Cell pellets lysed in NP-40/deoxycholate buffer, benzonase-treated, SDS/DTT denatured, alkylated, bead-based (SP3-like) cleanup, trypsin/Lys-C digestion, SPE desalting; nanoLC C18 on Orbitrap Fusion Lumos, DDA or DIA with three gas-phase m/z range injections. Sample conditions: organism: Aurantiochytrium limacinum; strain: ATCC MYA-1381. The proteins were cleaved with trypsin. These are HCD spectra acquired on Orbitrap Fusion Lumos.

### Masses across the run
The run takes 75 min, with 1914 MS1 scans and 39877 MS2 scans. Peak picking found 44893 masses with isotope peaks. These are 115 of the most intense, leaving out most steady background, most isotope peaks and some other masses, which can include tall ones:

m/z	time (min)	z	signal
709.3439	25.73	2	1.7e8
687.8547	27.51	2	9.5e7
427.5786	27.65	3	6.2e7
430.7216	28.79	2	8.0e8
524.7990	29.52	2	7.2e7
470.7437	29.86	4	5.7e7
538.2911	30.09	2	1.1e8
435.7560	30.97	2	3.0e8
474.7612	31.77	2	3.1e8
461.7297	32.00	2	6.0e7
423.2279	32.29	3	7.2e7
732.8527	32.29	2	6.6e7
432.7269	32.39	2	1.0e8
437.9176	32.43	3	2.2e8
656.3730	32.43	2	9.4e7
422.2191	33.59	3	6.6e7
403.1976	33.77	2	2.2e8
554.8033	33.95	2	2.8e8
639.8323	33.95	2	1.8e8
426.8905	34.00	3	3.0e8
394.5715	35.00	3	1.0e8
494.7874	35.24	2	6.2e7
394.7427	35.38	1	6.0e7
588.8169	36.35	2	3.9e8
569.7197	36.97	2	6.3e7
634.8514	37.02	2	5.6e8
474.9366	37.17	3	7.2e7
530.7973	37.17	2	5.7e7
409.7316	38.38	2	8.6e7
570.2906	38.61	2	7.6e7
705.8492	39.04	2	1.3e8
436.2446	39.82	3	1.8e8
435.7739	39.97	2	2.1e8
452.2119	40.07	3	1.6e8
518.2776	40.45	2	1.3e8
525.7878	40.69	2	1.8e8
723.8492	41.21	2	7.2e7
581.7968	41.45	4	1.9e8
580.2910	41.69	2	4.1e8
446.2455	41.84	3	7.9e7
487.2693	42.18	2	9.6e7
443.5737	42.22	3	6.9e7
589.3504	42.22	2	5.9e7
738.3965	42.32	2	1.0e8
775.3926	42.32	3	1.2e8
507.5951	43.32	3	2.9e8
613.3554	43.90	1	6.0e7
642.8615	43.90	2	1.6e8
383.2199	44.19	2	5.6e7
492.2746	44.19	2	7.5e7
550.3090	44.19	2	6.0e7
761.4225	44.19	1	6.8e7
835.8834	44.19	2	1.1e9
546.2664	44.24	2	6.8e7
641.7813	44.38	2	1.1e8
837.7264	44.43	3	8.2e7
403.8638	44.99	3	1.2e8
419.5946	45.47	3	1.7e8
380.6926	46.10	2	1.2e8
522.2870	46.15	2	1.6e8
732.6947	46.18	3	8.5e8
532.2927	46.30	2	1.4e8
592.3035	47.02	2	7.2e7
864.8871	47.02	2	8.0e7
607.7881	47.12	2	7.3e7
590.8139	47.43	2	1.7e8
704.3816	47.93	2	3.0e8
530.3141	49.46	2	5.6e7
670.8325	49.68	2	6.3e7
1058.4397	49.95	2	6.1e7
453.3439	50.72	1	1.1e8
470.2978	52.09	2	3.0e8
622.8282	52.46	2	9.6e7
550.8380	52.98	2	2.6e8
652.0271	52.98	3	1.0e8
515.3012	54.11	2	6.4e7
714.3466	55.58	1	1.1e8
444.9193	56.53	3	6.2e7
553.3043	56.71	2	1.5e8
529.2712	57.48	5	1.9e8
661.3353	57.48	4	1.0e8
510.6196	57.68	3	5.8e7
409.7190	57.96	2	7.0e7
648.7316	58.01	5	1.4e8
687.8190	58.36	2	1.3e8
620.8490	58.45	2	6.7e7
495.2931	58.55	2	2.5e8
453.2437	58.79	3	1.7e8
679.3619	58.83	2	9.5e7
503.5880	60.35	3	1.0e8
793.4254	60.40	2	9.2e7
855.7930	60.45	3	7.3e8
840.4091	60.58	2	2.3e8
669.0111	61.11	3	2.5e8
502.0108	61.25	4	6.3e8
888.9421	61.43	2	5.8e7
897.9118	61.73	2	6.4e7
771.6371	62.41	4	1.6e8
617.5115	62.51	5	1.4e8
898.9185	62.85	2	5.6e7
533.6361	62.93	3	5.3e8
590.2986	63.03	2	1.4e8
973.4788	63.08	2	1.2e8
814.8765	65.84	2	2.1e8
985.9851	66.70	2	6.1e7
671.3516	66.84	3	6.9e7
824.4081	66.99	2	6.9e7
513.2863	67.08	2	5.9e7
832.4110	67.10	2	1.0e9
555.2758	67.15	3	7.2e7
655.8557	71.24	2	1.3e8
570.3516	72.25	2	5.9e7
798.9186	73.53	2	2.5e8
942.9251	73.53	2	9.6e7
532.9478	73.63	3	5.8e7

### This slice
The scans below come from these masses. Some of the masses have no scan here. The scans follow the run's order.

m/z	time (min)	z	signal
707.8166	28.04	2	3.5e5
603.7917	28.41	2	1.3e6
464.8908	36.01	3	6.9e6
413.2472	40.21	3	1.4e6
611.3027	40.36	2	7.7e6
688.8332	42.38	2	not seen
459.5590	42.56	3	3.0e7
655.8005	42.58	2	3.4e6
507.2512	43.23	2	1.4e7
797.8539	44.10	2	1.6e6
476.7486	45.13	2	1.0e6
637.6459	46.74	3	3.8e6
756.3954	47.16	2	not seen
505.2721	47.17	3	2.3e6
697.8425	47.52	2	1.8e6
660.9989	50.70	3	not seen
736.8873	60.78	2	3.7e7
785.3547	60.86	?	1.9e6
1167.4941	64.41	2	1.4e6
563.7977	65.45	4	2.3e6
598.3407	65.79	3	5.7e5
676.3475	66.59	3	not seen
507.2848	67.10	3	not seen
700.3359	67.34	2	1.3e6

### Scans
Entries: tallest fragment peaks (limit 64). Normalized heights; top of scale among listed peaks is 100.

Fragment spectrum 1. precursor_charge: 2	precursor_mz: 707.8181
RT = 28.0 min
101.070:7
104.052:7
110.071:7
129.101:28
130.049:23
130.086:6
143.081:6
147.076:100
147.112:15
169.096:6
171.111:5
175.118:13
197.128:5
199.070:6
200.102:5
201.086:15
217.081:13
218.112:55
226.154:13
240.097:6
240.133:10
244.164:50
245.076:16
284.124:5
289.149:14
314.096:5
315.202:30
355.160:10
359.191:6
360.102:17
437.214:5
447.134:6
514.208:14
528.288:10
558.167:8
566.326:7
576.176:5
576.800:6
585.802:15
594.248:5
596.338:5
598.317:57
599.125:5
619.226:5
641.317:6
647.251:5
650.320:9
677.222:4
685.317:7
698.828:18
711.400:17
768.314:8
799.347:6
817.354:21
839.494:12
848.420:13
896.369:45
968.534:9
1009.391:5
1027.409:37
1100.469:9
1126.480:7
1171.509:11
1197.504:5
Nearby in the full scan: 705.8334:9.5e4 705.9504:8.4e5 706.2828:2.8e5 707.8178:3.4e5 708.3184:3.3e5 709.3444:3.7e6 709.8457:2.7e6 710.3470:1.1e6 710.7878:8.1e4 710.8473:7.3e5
Peptide candidates:
  VEAHSEDGAMVAAQ (prob. 99%)
Assignments:
147.076 y1
218.112 y2
896.369 b9
1027.409 b10
130.049 y1-NH3
201.086 y2-NH3
289.149 y3
514.208 b10(2+)
768.314 b7
101.070 Imm-Q
104.052 Imm-M
1126.480 b11
110.071 Imm-H
1009.391 b10-H2O
200.102 y2-H2O
437.214 b4
1197.504 b12

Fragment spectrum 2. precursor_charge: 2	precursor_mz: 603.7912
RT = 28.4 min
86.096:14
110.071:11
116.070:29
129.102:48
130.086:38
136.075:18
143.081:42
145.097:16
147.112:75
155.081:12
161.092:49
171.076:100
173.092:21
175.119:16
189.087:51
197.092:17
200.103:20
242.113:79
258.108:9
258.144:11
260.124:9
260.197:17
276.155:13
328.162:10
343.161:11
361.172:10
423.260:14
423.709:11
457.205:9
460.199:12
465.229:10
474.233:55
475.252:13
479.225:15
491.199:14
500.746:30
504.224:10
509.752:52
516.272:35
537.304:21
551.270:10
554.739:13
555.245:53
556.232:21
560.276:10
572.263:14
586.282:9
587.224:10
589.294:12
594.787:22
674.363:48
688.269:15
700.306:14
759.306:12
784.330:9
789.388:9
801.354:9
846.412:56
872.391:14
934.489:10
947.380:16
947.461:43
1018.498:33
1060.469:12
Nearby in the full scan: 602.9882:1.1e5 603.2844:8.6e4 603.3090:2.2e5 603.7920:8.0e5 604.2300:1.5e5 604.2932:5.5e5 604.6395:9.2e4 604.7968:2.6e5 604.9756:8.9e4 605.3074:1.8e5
Peptide candidates:
  STATGDHNYIK (prob. 99%)
Assignments:
171.076 b2-H2O
242.113 b3-H2O
147.112 y1
846.412 y7
474.233 y8(2+)
509.752 y9(2+)
189.087 b2
161.092 a2
674.363 y5
129.102 y1-H2O
947.461 y8
130.086 y1-NH3
1018.498 y9
500.746 y9-H2O(2+)
594.787 precursor-H2O(2+)
537.304 y4
173.092 int. TA
136.075 Imm-Y
260.197 y2
947.380 b9
145.097 int. TA-CO
423.260 y3
86.096 Imm-L/I
155.081 int. TA-H2O
1060.469 b10
423.709 y7(2+)
110.071 Imm-H
343.161 b4-H2O
465.229 y8-H2O(2+)
560.276 y10(2+)
361.172 b4
551.270 y10-H2O(2+)
260.124 b3
789.388 y6
784.330 b8

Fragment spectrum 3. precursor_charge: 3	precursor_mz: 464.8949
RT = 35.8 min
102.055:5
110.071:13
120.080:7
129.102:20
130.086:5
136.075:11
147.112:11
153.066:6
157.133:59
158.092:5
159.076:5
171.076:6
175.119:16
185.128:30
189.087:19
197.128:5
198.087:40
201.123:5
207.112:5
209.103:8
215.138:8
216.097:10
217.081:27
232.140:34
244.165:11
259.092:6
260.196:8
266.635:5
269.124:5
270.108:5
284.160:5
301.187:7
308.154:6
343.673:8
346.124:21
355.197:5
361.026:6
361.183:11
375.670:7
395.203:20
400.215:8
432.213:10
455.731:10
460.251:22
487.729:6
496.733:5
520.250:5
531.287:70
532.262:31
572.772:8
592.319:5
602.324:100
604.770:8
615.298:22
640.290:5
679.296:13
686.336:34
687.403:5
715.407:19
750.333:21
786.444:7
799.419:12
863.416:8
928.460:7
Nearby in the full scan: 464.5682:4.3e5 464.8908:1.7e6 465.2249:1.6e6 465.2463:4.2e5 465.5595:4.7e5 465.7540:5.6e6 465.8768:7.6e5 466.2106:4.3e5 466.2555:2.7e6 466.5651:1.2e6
Peptide candidates:
  LASEELAM[Oxidation]HYGR (prob. 90%)
Assignments:
157.133 a2
232.140 y2
686.336 y6-CH4SO
532.262 y4
185.128 b2
615.298 y5-CH4SO
750.333 y6
346.124 int. SEE
395.203 y3
175.119 y1
679.296 y5
110.071 Imm-H
799.419 y7-CH4SO
136.075 Imm-Y
244.165 a3
432.213 y7(2+)
572.772 y10-CH4SO(2+)
604.770 y10(2+)
863.416 y7
343.673 y6-CH4SO(2+)
400.215 y7-CH4SO(2+)
375.670 y6(2+)
928.460 y8-CH4SO
487.729 y8-H2O(2+)
158.092 y1-NH3
496.733 y8(2+)
640.290 y11(2+)
266.635 y4(2+)
102.055 Imm-E

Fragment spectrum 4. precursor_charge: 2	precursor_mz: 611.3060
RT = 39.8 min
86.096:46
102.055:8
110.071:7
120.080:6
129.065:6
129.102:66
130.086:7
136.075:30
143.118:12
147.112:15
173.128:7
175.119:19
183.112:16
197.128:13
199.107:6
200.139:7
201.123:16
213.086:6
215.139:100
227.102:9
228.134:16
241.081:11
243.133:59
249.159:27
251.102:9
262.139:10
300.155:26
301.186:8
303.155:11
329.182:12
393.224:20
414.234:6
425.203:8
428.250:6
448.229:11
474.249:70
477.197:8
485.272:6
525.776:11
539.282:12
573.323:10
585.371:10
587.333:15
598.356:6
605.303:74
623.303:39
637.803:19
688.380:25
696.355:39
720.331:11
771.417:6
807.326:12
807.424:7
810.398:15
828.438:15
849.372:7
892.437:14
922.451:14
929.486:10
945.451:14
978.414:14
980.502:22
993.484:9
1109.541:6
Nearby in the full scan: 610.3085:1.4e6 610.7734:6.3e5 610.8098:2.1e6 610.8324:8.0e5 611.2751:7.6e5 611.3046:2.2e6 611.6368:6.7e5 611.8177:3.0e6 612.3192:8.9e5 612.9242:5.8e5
Peptide candidates:
  GAVTGM[Oxidation]TLPMAR picked at isotope +1 (prob. 90%)
Assignments:
474.249 y4
86.096 Imm-L/I
688.380 y6
175.119 y1
228.134 b3
587.333 y5
828.438 y8-CH4SO
892.437 y8
329.182 b4
929.486 y9-CH4SO
993.484 y9
301.186 a4
200.139 a3
771.417 y7-CH4SO
129.065 b2

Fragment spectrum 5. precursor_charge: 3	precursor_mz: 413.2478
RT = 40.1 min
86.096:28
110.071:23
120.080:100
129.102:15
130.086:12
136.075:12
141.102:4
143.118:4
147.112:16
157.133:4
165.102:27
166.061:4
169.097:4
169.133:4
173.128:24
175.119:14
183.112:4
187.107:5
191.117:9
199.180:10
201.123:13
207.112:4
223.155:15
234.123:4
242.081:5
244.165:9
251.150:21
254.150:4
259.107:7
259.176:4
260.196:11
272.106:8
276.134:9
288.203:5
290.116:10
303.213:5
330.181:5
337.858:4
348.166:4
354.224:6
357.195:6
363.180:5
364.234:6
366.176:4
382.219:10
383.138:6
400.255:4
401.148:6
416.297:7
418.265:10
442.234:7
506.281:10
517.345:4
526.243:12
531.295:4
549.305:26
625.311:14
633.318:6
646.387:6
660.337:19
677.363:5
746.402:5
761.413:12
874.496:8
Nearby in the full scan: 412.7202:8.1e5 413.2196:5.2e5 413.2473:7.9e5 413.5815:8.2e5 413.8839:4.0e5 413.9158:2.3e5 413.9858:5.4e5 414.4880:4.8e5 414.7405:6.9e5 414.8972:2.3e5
Peptide candidates: none found

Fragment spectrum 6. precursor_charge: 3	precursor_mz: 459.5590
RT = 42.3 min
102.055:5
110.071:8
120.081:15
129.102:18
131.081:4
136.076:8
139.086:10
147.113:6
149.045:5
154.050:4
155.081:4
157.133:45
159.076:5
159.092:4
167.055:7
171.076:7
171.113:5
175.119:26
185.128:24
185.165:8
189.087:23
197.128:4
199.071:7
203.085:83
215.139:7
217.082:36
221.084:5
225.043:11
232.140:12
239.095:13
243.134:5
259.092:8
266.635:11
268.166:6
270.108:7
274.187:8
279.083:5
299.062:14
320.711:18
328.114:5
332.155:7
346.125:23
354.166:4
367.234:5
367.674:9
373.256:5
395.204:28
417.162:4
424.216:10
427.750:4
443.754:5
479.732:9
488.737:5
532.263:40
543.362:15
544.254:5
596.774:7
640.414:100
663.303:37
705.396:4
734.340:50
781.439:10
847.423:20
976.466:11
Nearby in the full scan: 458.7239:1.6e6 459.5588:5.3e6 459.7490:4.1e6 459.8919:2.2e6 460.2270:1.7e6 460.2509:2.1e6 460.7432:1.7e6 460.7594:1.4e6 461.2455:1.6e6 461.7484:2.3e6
Against scan 3, the neutral mass is about 16.01 Da lighter. The peaks in common include scan 3's b2, y1, y2, y3, y4 and y4(2+). Moved by the same mass, divided by the ion's charge: that scan's y5 to 663.303, y6 to 734.340, y6(2+) to 367.674, y7 to 847.423, y7(2+) to 424.216.
Peptide candidates:
  LASEELAMHYGR (prob. 99%)
Assignments:
203.085 int. AM
734.340 y6
157.133 a2
532.263 y4
663.303 y5
217.082 int. SE
395.204 y3
175.119 y1
185.128 b2
346.125 int. SEE
189.087 int. SE-CO
847.423 y7
232.140 y2
266.635 y4(2+)
976.466 y8
424.216 y7(2+)
367.674 y6(2+)
479.732 y8-H2O(2+)
136.076 Imm-Y
259.092 int. EE
110.071 Imm-H
596.774 y10(2+)
332.155 y5(2+)
215.139 int. EL-CO
199.071 int. SE-H2O
328.114 int. SEE-H2O
544.254 y9-H2O(2+)
488.737 y8(2+)
159.076 int. AS
102.055 Imm-E
243.134 int. EL
417.162 int. ASEE
131.081 int. AS-CO

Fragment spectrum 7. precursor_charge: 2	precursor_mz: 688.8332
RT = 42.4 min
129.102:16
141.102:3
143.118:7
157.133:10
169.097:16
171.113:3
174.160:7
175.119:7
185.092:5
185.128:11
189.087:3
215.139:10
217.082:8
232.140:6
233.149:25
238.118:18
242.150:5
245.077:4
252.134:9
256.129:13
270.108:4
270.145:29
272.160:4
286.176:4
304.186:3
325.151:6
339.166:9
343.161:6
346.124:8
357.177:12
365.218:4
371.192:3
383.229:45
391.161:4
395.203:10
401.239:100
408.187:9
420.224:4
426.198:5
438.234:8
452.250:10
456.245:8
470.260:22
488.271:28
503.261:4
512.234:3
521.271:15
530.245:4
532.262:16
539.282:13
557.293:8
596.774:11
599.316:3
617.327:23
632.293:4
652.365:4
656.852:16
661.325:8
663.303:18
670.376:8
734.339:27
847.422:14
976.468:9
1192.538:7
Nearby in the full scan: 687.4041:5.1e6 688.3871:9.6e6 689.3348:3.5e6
Same neutral mass as scan 6, in a different charge state and at about the same time. Shared peaks include scan 6's y2, y3, y4, y5, y6, y7, y8 and y10(2+).
Peptide candidates:
  LASEELAMHYGR (prob. 99%)
Assignments:
734.339 y6
663.303 y5
532.262 y4
847.422 y7
596.774 y10(2+)
185.128 b2
395.203 y3
157.133 a2
976.468 y8
346.124 int. SEE
175.119 y1
1192.538 y10
232.140 y2
632.293 y11(2+)
272.160 b3
530.245 b5
512.234 b5-H2O

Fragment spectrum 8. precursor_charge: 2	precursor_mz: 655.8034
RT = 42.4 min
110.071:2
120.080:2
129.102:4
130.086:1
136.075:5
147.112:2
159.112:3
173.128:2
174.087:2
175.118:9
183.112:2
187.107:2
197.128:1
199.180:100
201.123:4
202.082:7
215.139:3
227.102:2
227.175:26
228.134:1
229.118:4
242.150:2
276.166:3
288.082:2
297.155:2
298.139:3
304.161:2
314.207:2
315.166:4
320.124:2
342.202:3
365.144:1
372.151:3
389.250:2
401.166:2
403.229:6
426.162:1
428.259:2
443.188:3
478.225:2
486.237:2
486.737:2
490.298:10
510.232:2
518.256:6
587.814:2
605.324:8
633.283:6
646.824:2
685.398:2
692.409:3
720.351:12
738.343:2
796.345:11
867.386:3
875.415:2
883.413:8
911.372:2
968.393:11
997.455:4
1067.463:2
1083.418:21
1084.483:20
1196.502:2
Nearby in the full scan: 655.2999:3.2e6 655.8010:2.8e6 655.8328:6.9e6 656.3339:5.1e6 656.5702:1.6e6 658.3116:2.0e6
Peptide candidates:
  NSLQEDLSM[Oxidation]TR picked at isotope +1 (prob. 65%)
  NSLQ[Deamidated]EDLSM[Oxidation]TR (prob. 15%)
The extra dalton could be deamidation or an isotope peak.
Assignments under the best match:
175.118 y1
202.082 b2
315.166 b3
276.166 y2
867.386 y7
298.139 b3-NH3
510.232 y4
297.155 b3-H2O
738.343 y6
174.087 a2

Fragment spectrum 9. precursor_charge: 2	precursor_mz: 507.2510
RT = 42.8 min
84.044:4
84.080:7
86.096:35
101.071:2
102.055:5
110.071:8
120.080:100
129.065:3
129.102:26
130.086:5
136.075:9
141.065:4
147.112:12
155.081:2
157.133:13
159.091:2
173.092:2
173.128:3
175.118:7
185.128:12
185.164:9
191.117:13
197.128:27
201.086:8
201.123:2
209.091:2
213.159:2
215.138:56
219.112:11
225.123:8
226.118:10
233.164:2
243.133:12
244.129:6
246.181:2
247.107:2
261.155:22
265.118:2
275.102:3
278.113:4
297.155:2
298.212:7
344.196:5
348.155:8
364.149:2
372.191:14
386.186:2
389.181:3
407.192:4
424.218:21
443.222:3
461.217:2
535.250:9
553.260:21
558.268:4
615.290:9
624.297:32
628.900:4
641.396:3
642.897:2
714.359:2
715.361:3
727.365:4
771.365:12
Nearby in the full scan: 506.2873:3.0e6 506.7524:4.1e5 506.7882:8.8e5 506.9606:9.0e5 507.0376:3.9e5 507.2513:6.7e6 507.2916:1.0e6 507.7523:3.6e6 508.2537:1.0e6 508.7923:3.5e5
Peptide candidates:
  ELFAEYNK (prob. 95%)
Assignments:
120.080 Imm-F
215.138 a2
86.096 Imm-L/I
624.297 y5
129.102 y1-H2O
261.155 y2
424.218 y3
553.260 y4
372.191 b3-H2O
191.117 int. FA-CO
771.365 y6
243.133 b2
147.112 y1
219.112 int. FA
535.250 y4-H2O
136.075 Imm-Y
225.123 b2-H2O
201.086 int. AE
348.155 int. FAE
84.080 Imm-K-NH3
244.129 y2-NH3
130.086 y1-NH3
102.055 a1
84.044 Imm-E-H2O
278.113 int. YN
407.192 y3-NH3
173.092 int. AE-CO
364.149 int. AEY
386.186 y6(2+)

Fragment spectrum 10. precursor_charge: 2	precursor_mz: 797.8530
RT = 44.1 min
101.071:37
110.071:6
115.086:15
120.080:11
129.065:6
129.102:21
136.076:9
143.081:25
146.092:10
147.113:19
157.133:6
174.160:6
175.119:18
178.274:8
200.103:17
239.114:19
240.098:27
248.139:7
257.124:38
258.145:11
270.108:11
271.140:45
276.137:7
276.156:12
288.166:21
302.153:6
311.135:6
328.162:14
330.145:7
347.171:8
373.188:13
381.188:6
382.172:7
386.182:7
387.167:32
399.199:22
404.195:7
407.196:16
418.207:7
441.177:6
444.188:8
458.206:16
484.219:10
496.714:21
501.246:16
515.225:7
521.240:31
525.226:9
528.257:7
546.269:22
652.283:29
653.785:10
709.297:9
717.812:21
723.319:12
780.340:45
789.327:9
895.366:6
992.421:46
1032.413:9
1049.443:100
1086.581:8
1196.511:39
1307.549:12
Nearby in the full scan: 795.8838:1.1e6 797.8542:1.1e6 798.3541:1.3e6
Peptide candidates:
  AAQQFGPDGAMNMEK (prob. 99%)
Assignments:
1049.443 y10
992.421 y9
780.340 y7
271.140 b3
1196.511 y11
257.124 int. QQ
101.071 Imm-Q
521.240 y4
652.283 y5
143.081 b2
546.269 b5
399.199 b4
717.812 y13-H2O(2+)
496.714 y9(2+)
129.102 y1-H2O
147.113 y1
200.103 int. AQ
407.196 y3
115.086 a2
328.162 int. AQQ
276.156 y2
1307.549 y12-NH3
723.319 y6
258.145 y2-H2O
270.108 int. GPD
120.080 Imm-F
653.785 y12-H2O(2+)
1032.413 y10-NH3
525.226 y10(2+)
528.257 b5-H2O
382.172 b4-NH3
276.137 int. QF
248.139 int. QF-CO
404.195 int. QQF
381.188 b4-H2O
129.065 int. GA
895.366 y8
302.153 int. FGP

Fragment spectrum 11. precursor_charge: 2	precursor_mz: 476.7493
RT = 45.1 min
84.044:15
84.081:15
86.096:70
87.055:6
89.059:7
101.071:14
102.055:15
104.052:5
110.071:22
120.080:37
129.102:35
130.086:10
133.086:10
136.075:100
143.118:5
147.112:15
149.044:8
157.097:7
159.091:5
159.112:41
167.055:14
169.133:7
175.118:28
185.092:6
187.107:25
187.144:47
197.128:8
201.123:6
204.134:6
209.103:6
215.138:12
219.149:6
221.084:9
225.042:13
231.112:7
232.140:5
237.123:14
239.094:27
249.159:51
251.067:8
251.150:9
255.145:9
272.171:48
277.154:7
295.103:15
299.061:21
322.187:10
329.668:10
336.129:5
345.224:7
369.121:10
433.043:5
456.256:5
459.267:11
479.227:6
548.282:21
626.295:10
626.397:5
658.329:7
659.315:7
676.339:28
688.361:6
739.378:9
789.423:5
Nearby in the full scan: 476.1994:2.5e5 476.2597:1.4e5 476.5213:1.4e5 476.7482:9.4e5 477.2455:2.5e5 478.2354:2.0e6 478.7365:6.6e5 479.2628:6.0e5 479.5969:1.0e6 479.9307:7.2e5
Peptide candidates:
  YLQFEPR (prob. 85%)
Assignments:
136.075 Imm-Y
86.096 Imm-L/I
249.159 a2
272.171 y2
120.080 Imm-F
175.118 y1
676.339 y5
548.282 y4
84.044 Imm-E-H2O
102.055 Imm-E
101.071 Imm-Q
329.668 y5-H2O(2+)
255.145 y2-NH3
659.315 y5-NH3
277.154 b2
658.329 y5-H2O
789.423 y6

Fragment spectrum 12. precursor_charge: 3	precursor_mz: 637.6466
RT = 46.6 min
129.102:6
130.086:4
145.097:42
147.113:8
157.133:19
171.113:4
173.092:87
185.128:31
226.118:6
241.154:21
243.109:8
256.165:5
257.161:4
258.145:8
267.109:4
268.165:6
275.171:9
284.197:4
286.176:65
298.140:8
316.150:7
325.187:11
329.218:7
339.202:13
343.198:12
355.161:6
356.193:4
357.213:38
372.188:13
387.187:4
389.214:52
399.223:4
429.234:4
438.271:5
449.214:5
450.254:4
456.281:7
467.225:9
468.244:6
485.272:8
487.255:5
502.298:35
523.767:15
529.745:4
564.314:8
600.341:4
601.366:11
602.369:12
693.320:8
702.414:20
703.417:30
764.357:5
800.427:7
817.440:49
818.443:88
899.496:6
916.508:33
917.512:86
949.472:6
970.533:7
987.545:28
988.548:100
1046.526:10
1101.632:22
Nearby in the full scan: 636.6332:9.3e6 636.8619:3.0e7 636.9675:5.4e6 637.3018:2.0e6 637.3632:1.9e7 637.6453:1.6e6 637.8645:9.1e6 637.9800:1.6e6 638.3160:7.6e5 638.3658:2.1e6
Peptide candidates:
  HESIPEATPGDNVGFNVK (prob. 90%)
Assignments:
389.214 y7(2+)
523.767 y10(2+)
343.198 y3-NH3
1046.526 y10
467.225 b4
147.113 y1
693.320 b6
564.314 y5
129.102 y1-H2O
949.472 y9
449.214 b4-H2O
764.357 b7
130.086 y1-NH3
267.109 b2

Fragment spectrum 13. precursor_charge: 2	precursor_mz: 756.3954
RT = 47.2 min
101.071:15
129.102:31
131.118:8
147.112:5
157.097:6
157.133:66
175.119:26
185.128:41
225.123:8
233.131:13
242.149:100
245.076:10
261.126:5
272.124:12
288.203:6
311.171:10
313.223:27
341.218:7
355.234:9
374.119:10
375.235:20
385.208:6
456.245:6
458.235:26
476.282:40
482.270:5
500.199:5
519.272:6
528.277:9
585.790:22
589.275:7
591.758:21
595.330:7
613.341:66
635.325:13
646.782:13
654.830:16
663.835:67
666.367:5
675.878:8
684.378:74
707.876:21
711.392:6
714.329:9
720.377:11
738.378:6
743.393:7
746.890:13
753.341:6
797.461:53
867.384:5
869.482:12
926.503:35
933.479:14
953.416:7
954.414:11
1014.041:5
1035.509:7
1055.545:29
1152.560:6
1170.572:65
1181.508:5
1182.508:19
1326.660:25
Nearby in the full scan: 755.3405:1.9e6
Peptide candidates:
  AIGVDEELAHTSIR picked at isotope +1 (prob. 99%)
Assignments:
242.149 b3
684.378 y6
663.835 y12(2+)
613.341 y5
157.133 a2
1170.572 y10
797.461 y7
185.128 b2
476.282 y4
926.503 y8
129.102 int. GV-CO
1055.545 y9
313.223 a4
175.119 y1
1326.660 y12
585.790 y10(2+)
375.235 y3
654.830 y12-H2O(2+)
746.890 precursor-H2O(2+)
635.325 y11(2+)
272.124 int. GVD
720.377 y13(2+)
245.076 int. DE
374.119 int. DEE
714.329 b7
528.277 y9(2+)
341.218 b4
1035.509 b10
595.330 y5-H2O
519.272 y9-H2O(2+)
1152.560 y10-H2O
288.203 y2
385.208 int. IGVD
157.097 int. GV
456.245 b5
666.367 y6-H2O

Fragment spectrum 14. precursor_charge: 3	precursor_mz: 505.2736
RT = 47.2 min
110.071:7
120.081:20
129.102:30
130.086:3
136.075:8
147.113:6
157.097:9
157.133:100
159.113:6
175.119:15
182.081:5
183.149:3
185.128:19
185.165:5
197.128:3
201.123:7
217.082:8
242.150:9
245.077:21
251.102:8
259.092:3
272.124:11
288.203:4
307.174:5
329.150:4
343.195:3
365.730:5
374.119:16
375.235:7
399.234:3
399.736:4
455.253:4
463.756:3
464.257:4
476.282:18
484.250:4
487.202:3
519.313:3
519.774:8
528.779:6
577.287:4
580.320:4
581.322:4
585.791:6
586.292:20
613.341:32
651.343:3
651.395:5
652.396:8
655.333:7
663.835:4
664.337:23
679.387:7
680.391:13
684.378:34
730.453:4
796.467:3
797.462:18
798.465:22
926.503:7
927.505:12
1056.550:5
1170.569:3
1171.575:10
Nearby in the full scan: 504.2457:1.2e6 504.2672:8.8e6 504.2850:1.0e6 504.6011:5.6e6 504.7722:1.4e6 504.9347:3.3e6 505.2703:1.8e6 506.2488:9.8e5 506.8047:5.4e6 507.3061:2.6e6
Peptide candidates:
  AIGVDEELAHTSIR picked at isotope +3 (prob. 90%)
Assignments:
157.133 a2
684.378 y6
613.341 y5
129.102 int. GV-CO
664.337 y12(2+)+i
798.465 y7+i
245.077 int. DE
586.292 y10(2+)+i
185.128 b2
797.462 y7
476.282 y4
374.119 int. DEE
175.119 y1
927.505 y8+i
272.124 int. GVD
1171.575 y10+i
242.150 b3
157.097 int. GV
217.082 int. DE-CO
110.071 Imm-H
375.235 y3
926.503 y8
201.123 int. SI
585.791 y10(2+)
307.174 y5(2+)
663.835 y12(2+)
288.203 y2
464.257 y8(2+)+i
399.736 y7(2+)+i
259.092 int. EE
487.202 int. DEEL
399.234 y7(2+)
463.756 y8(2+)
1170.569 y10

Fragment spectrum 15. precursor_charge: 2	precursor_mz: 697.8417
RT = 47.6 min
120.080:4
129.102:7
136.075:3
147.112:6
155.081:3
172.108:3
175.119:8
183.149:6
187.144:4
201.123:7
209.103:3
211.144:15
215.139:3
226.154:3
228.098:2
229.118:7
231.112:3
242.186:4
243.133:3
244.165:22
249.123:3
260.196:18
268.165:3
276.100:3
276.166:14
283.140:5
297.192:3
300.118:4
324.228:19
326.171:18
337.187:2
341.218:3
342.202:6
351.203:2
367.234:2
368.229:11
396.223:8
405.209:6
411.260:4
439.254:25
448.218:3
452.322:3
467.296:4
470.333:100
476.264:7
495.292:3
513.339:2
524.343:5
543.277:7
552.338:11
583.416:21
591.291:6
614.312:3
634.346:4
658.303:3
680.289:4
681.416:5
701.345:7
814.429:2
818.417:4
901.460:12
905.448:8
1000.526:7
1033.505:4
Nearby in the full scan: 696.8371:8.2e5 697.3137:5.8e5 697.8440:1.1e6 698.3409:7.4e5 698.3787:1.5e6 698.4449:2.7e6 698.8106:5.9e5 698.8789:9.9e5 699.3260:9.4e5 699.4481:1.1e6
Peptide candidates:
  LTM[Oxidation]QSNIDGMLR (prob. 90%)
Assignments:
175.119 y1
905.448 y8
476.264 y4
591.291 y5
1033.505 y9
818.417 y7
187.144 a2
215.139 b2

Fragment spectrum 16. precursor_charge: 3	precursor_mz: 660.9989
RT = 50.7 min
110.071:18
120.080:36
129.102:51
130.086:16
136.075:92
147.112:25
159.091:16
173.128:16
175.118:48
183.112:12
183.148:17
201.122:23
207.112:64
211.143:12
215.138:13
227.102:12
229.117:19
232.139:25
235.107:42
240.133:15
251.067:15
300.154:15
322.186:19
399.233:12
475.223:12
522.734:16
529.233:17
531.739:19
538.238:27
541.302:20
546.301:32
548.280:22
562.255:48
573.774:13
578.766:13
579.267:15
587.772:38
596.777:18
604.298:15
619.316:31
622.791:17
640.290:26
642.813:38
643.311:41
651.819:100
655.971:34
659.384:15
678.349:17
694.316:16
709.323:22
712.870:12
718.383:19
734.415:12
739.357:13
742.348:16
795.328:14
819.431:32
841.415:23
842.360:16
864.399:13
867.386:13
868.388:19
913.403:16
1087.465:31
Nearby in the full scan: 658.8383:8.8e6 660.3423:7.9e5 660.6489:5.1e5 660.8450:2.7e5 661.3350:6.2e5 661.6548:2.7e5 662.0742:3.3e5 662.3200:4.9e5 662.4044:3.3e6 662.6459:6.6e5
Peptide candidates:
  GTDWHGHVTAVTVAPEFR picked at isotope +1 (prob. 90%)
Assignments:
175.118 y1
120.080 Imm-F
819.431 y7
619.316 y5
548.280 y4
718.383 y6
531.739 b10(2+)
322.186 y2
110.071 Imm-H
622.791 b12-H2O(2+)
522.734 b10-H2O(2+)
159.091 Imm-W

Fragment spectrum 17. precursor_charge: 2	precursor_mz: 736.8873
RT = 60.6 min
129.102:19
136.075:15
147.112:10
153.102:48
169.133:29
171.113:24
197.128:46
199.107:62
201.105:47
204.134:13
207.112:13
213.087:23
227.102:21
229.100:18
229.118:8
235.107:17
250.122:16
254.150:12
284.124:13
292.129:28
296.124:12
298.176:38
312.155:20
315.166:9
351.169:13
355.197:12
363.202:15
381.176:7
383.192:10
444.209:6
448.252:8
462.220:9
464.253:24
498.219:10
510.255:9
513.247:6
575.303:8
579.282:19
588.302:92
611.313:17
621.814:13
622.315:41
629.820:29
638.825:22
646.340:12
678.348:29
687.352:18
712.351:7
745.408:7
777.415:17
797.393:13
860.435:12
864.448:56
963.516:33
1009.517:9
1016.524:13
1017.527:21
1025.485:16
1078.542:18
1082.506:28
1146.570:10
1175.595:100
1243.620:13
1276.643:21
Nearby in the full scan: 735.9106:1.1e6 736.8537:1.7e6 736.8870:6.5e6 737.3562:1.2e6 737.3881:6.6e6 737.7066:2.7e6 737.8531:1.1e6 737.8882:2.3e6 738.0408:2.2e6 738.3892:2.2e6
Peptide candidates:
  VPTPDVSVVDLTCK (prob. 99%)
Assignments:
1175.595 y11
588.302 y11(2+)
199.107 int. PT
864.448 y8
197.128 b2
298.176 b3
963.516 y9
678.348 y6
169.133 a2
629.820 y12-H2O(2+)
464.253 y4
171.113 int. PT-CO
213.087 int. PD
638.825 y12(2+)
1276.643 y12
312.155 int. PDV
579.282 y5
129.102 y1-H2O
687.352 y13(2+)
1078.542 y10
777.415 y7
250.122 y2
351.169 y3
147.112 y1
1009.517 b10
510.255 b5
229.118 int. DL

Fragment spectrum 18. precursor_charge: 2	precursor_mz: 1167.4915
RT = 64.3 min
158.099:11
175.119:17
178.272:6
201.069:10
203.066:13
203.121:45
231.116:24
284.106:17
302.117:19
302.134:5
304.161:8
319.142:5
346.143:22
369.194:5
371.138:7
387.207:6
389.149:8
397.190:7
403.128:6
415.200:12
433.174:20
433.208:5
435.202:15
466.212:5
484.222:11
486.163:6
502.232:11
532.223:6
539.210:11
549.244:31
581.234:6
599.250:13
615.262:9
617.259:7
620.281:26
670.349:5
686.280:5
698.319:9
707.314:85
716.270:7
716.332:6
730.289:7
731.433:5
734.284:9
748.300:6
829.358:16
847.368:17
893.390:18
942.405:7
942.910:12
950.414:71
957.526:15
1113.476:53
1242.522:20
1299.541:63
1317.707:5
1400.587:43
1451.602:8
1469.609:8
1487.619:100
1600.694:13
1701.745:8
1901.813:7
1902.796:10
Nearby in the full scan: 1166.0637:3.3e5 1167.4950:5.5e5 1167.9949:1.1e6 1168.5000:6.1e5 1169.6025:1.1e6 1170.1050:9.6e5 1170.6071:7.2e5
Peptide candidates:
  MVDSPCTLSTGEYGWSANMER (prob. 99%)
Assignments:
1487.619 y13
707.314 y6
950.414 y8
1299.541 y11
1113.476 y9
203.121 a2
1400.587 y12
549.244 y4
620.281 y5
231.116 b2
346.143 b3
433.174 b4
1242.522 y10
302.117 int. PCT
893.390 y7
175.119 y1
284.106 int. PCT-H2O
847.368 b8
829.358 b8-H2O
435.202 y3
1600.694 y14
203.066 int. DS
942.910 y17-H2O(2+)+i
415.200 int. PCTL
502.232 int. PCTLS
201.069 int. PC
734.284 b7
1469.609 y13-H2O
304.161 y2
389.149 int. SPCT
1701.745 y15
942.405 y17-H2O(2+)
1901.813 y17
716.270 b7-H2O
403.128 int. DSPC
302.134 int. VDS

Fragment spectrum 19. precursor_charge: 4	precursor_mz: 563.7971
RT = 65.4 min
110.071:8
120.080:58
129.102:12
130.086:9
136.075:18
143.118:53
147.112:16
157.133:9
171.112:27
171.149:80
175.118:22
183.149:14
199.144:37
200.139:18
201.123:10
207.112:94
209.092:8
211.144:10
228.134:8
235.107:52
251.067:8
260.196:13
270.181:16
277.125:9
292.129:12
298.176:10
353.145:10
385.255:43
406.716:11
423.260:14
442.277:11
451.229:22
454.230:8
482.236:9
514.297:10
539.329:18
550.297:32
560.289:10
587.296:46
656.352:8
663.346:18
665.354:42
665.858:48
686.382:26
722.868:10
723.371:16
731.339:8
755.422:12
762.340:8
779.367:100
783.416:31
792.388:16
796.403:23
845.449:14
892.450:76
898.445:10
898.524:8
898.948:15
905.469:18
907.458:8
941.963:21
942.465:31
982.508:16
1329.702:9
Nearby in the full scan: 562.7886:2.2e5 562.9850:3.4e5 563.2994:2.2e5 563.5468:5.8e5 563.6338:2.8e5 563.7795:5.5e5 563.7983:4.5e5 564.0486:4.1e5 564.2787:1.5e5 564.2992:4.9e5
Peptide candidates:
  VVAVSGFFDPLHHGHIDYLK picked at isotope +1 (prob. 99%)
Assignments:
171.149 a2
120.080 Imm-F
665.858 y11(2+)+i
665.354 y11(2+)
199.144 b2
942.465 y16(2+)+i
796.403 y13(2+)
941.963 y16(2+)
136.075 Imm-Y
723.371 b14-H2O(2+)
982.508 y8
270.181 b3
147.112 y1
898.948 y15(2+)+i
423.260 y3
845.449 y7
260.196 y2
292.129 int. SGF
129.102 y1-H2O
722.868 y12(2+)
560.289 y9(2+)
898.445 y15(2+)
1329.702 y11
130.086 y1-NH3
110.071 Imm-H
656.352 y11-H2O(2+)

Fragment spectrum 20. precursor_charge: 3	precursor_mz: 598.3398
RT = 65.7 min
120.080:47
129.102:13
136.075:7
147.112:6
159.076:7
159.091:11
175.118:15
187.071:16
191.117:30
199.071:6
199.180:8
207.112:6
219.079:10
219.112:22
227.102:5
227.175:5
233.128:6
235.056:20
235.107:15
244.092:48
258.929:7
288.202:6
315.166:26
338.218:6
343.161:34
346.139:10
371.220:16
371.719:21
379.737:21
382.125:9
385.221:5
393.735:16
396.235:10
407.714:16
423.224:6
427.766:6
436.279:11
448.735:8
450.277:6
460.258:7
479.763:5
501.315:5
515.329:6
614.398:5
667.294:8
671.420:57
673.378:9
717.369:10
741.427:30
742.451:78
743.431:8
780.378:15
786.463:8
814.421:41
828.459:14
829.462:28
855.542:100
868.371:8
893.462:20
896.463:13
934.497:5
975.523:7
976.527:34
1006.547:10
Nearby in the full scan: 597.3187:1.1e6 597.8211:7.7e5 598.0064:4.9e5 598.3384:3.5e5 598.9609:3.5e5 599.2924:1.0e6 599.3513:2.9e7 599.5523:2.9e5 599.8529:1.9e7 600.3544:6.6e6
Peptide candidates:
  RKPYQIILLDEFEK picked at isotope +1 (prob. 95%)
Assignments:
120.080 Imm-F
893.462 y7
393.735 b6(2+)
780.378 y6
129.102 y1-H2O
1006.547 y8
673.378 b5
786.463 b6
667.294 y5
136.075 Imm-Y
450.277 b7(2+)
423.224 y3
147.112 y1
385.221 b6-NH3(2+)

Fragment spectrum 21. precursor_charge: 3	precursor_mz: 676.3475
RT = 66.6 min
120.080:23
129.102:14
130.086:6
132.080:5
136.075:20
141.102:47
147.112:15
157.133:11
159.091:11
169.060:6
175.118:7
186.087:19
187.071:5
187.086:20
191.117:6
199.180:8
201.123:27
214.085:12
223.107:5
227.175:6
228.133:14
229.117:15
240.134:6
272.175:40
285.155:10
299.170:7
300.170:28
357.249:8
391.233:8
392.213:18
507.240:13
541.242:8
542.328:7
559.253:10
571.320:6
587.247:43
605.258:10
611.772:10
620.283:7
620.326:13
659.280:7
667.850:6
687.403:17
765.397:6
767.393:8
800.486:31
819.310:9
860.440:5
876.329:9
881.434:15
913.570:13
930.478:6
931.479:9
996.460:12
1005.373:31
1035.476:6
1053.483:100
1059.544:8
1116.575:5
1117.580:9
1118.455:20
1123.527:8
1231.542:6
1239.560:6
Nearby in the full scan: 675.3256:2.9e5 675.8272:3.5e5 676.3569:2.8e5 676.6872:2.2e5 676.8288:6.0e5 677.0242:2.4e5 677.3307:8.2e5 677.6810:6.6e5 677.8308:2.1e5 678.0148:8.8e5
Peptide candidates:
  ANVAAGQQ[Deamidated]GLSVAFDLATHR (prob. 25%)
  ANVAAGQ[Deamidated]QGLSVAFDLATHR (prob. 25%)
The site of the modification is ambiguous.
Assignments under the best match:
120.080 Imm-F
186.087 b2
285.155 b3
175.118 y1
169.060 b2-NH3
930.478 y8
1116.575 y10

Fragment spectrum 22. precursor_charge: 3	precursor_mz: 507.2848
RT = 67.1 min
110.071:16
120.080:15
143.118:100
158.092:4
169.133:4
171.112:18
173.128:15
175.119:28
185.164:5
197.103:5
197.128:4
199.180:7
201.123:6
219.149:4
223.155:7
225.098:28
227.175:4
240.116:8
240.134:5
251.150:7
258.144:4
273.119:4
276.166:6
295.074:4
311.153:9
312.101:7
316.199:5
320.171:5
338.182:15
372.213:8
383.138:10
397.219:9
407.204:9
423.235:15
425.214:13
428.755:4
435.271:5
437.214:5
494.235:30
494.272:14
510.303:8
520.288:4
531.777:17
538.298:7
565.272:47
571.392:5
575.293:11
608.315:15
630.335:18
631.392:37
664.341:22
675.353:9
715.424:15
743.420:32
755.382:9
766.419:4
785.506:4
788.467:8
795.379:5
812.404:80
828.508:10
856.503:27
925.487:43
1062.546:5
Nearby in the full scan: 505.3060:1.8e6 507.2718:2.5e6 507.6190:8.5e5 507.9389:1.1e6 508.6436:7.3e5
Peptide candidates: unidentified

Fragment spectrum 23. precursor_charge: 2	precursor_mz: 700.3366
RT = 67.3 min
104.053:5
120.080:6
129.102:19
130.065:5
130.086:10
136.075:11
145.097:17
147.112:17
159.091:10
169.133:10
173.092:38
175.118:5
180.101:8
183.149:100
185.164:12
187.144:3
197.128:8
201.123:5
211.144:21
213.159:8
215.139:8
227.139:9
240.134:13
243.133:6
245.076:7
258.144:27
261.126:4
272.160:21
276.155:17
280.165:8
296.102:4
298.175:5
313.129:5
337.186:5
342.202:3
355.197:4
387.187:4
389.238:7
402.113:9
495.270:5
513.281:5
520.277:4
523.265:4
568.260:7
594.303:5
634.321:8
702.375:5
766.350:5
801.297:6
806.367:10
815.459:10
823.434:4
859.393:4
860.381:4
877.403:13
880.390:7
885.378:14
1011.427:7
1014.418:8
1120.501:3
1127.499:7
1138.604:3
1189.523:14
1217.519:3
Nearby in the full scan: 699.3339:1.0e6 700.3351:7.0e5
Peptide candidates:
  TAVLEWMYEEK picked at isotope +1 (prob. 99%)
Assignments:
173.092 b2
258.144 y2-H2O
272.160 b3
129.102 y1-H2O
147.112 y1
145.097 a2
276.155 y2
885.378 y6
136.075 Imm-Y
130.086 y1-NH3
159.091 Imm-W
1014.418 y7
568.260 y4
1127.499 y8
104.053 Imm-M
387.187 y3-H2O
342.202 int. VLE

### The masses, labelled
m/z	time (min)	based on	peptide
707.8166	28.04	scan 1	VEAHSEDGAMVAAQ
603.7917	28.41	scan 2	STATGDHNYIK
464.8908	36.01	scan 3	LASEELAM[Oxidation]HYGR
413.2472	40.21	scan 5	unknown
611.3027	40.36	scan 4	GAVTGM[Oxidation]TLPMAR picked at isotope +1
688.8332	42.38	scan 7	LASEELAMHYGR
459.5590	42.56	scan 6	LASEELAMHYGR
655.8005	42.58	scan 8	NSLQEDLSM[Oxidation]TR picked at isotope +1 (uncertain)
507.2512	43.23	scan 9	ELFAEYNK
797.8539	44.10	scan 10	AAQQFGPDGAMNMEK
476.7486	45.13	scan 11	YLQFEPR
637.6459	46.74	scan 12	HESIPEATPGDNVGFNVK
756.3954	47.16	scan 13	AIGVDEELAHTSIR picked at isotope +1
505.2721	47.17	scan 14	AIGVDEELAHTSIR picked at isotope +3
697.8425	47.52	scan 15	LTM[Oxidation]QSNIDGMLR
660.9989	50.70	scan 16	GTDWHGHVTAVTVAPEFR picked at isotope +1
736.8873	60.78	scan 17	VPTPDVSVVDLTCK
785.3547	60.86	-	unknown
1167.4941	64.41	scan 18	MVDSPCTLSTGEYGWSANMER
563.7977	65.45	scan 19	VVAVSGFFDPLHHGHIDYLK picked at isotope +1
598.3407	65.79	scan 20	RKPYQIILLDEFEK picked at isotope +1
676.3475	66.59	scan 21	ANVAAGQQ[Deamidated]GLSVAFDLATHR (only a guess)
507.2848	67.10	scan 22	unknown
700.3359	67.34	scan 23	TAVLEWMYEEK picked at isotope +1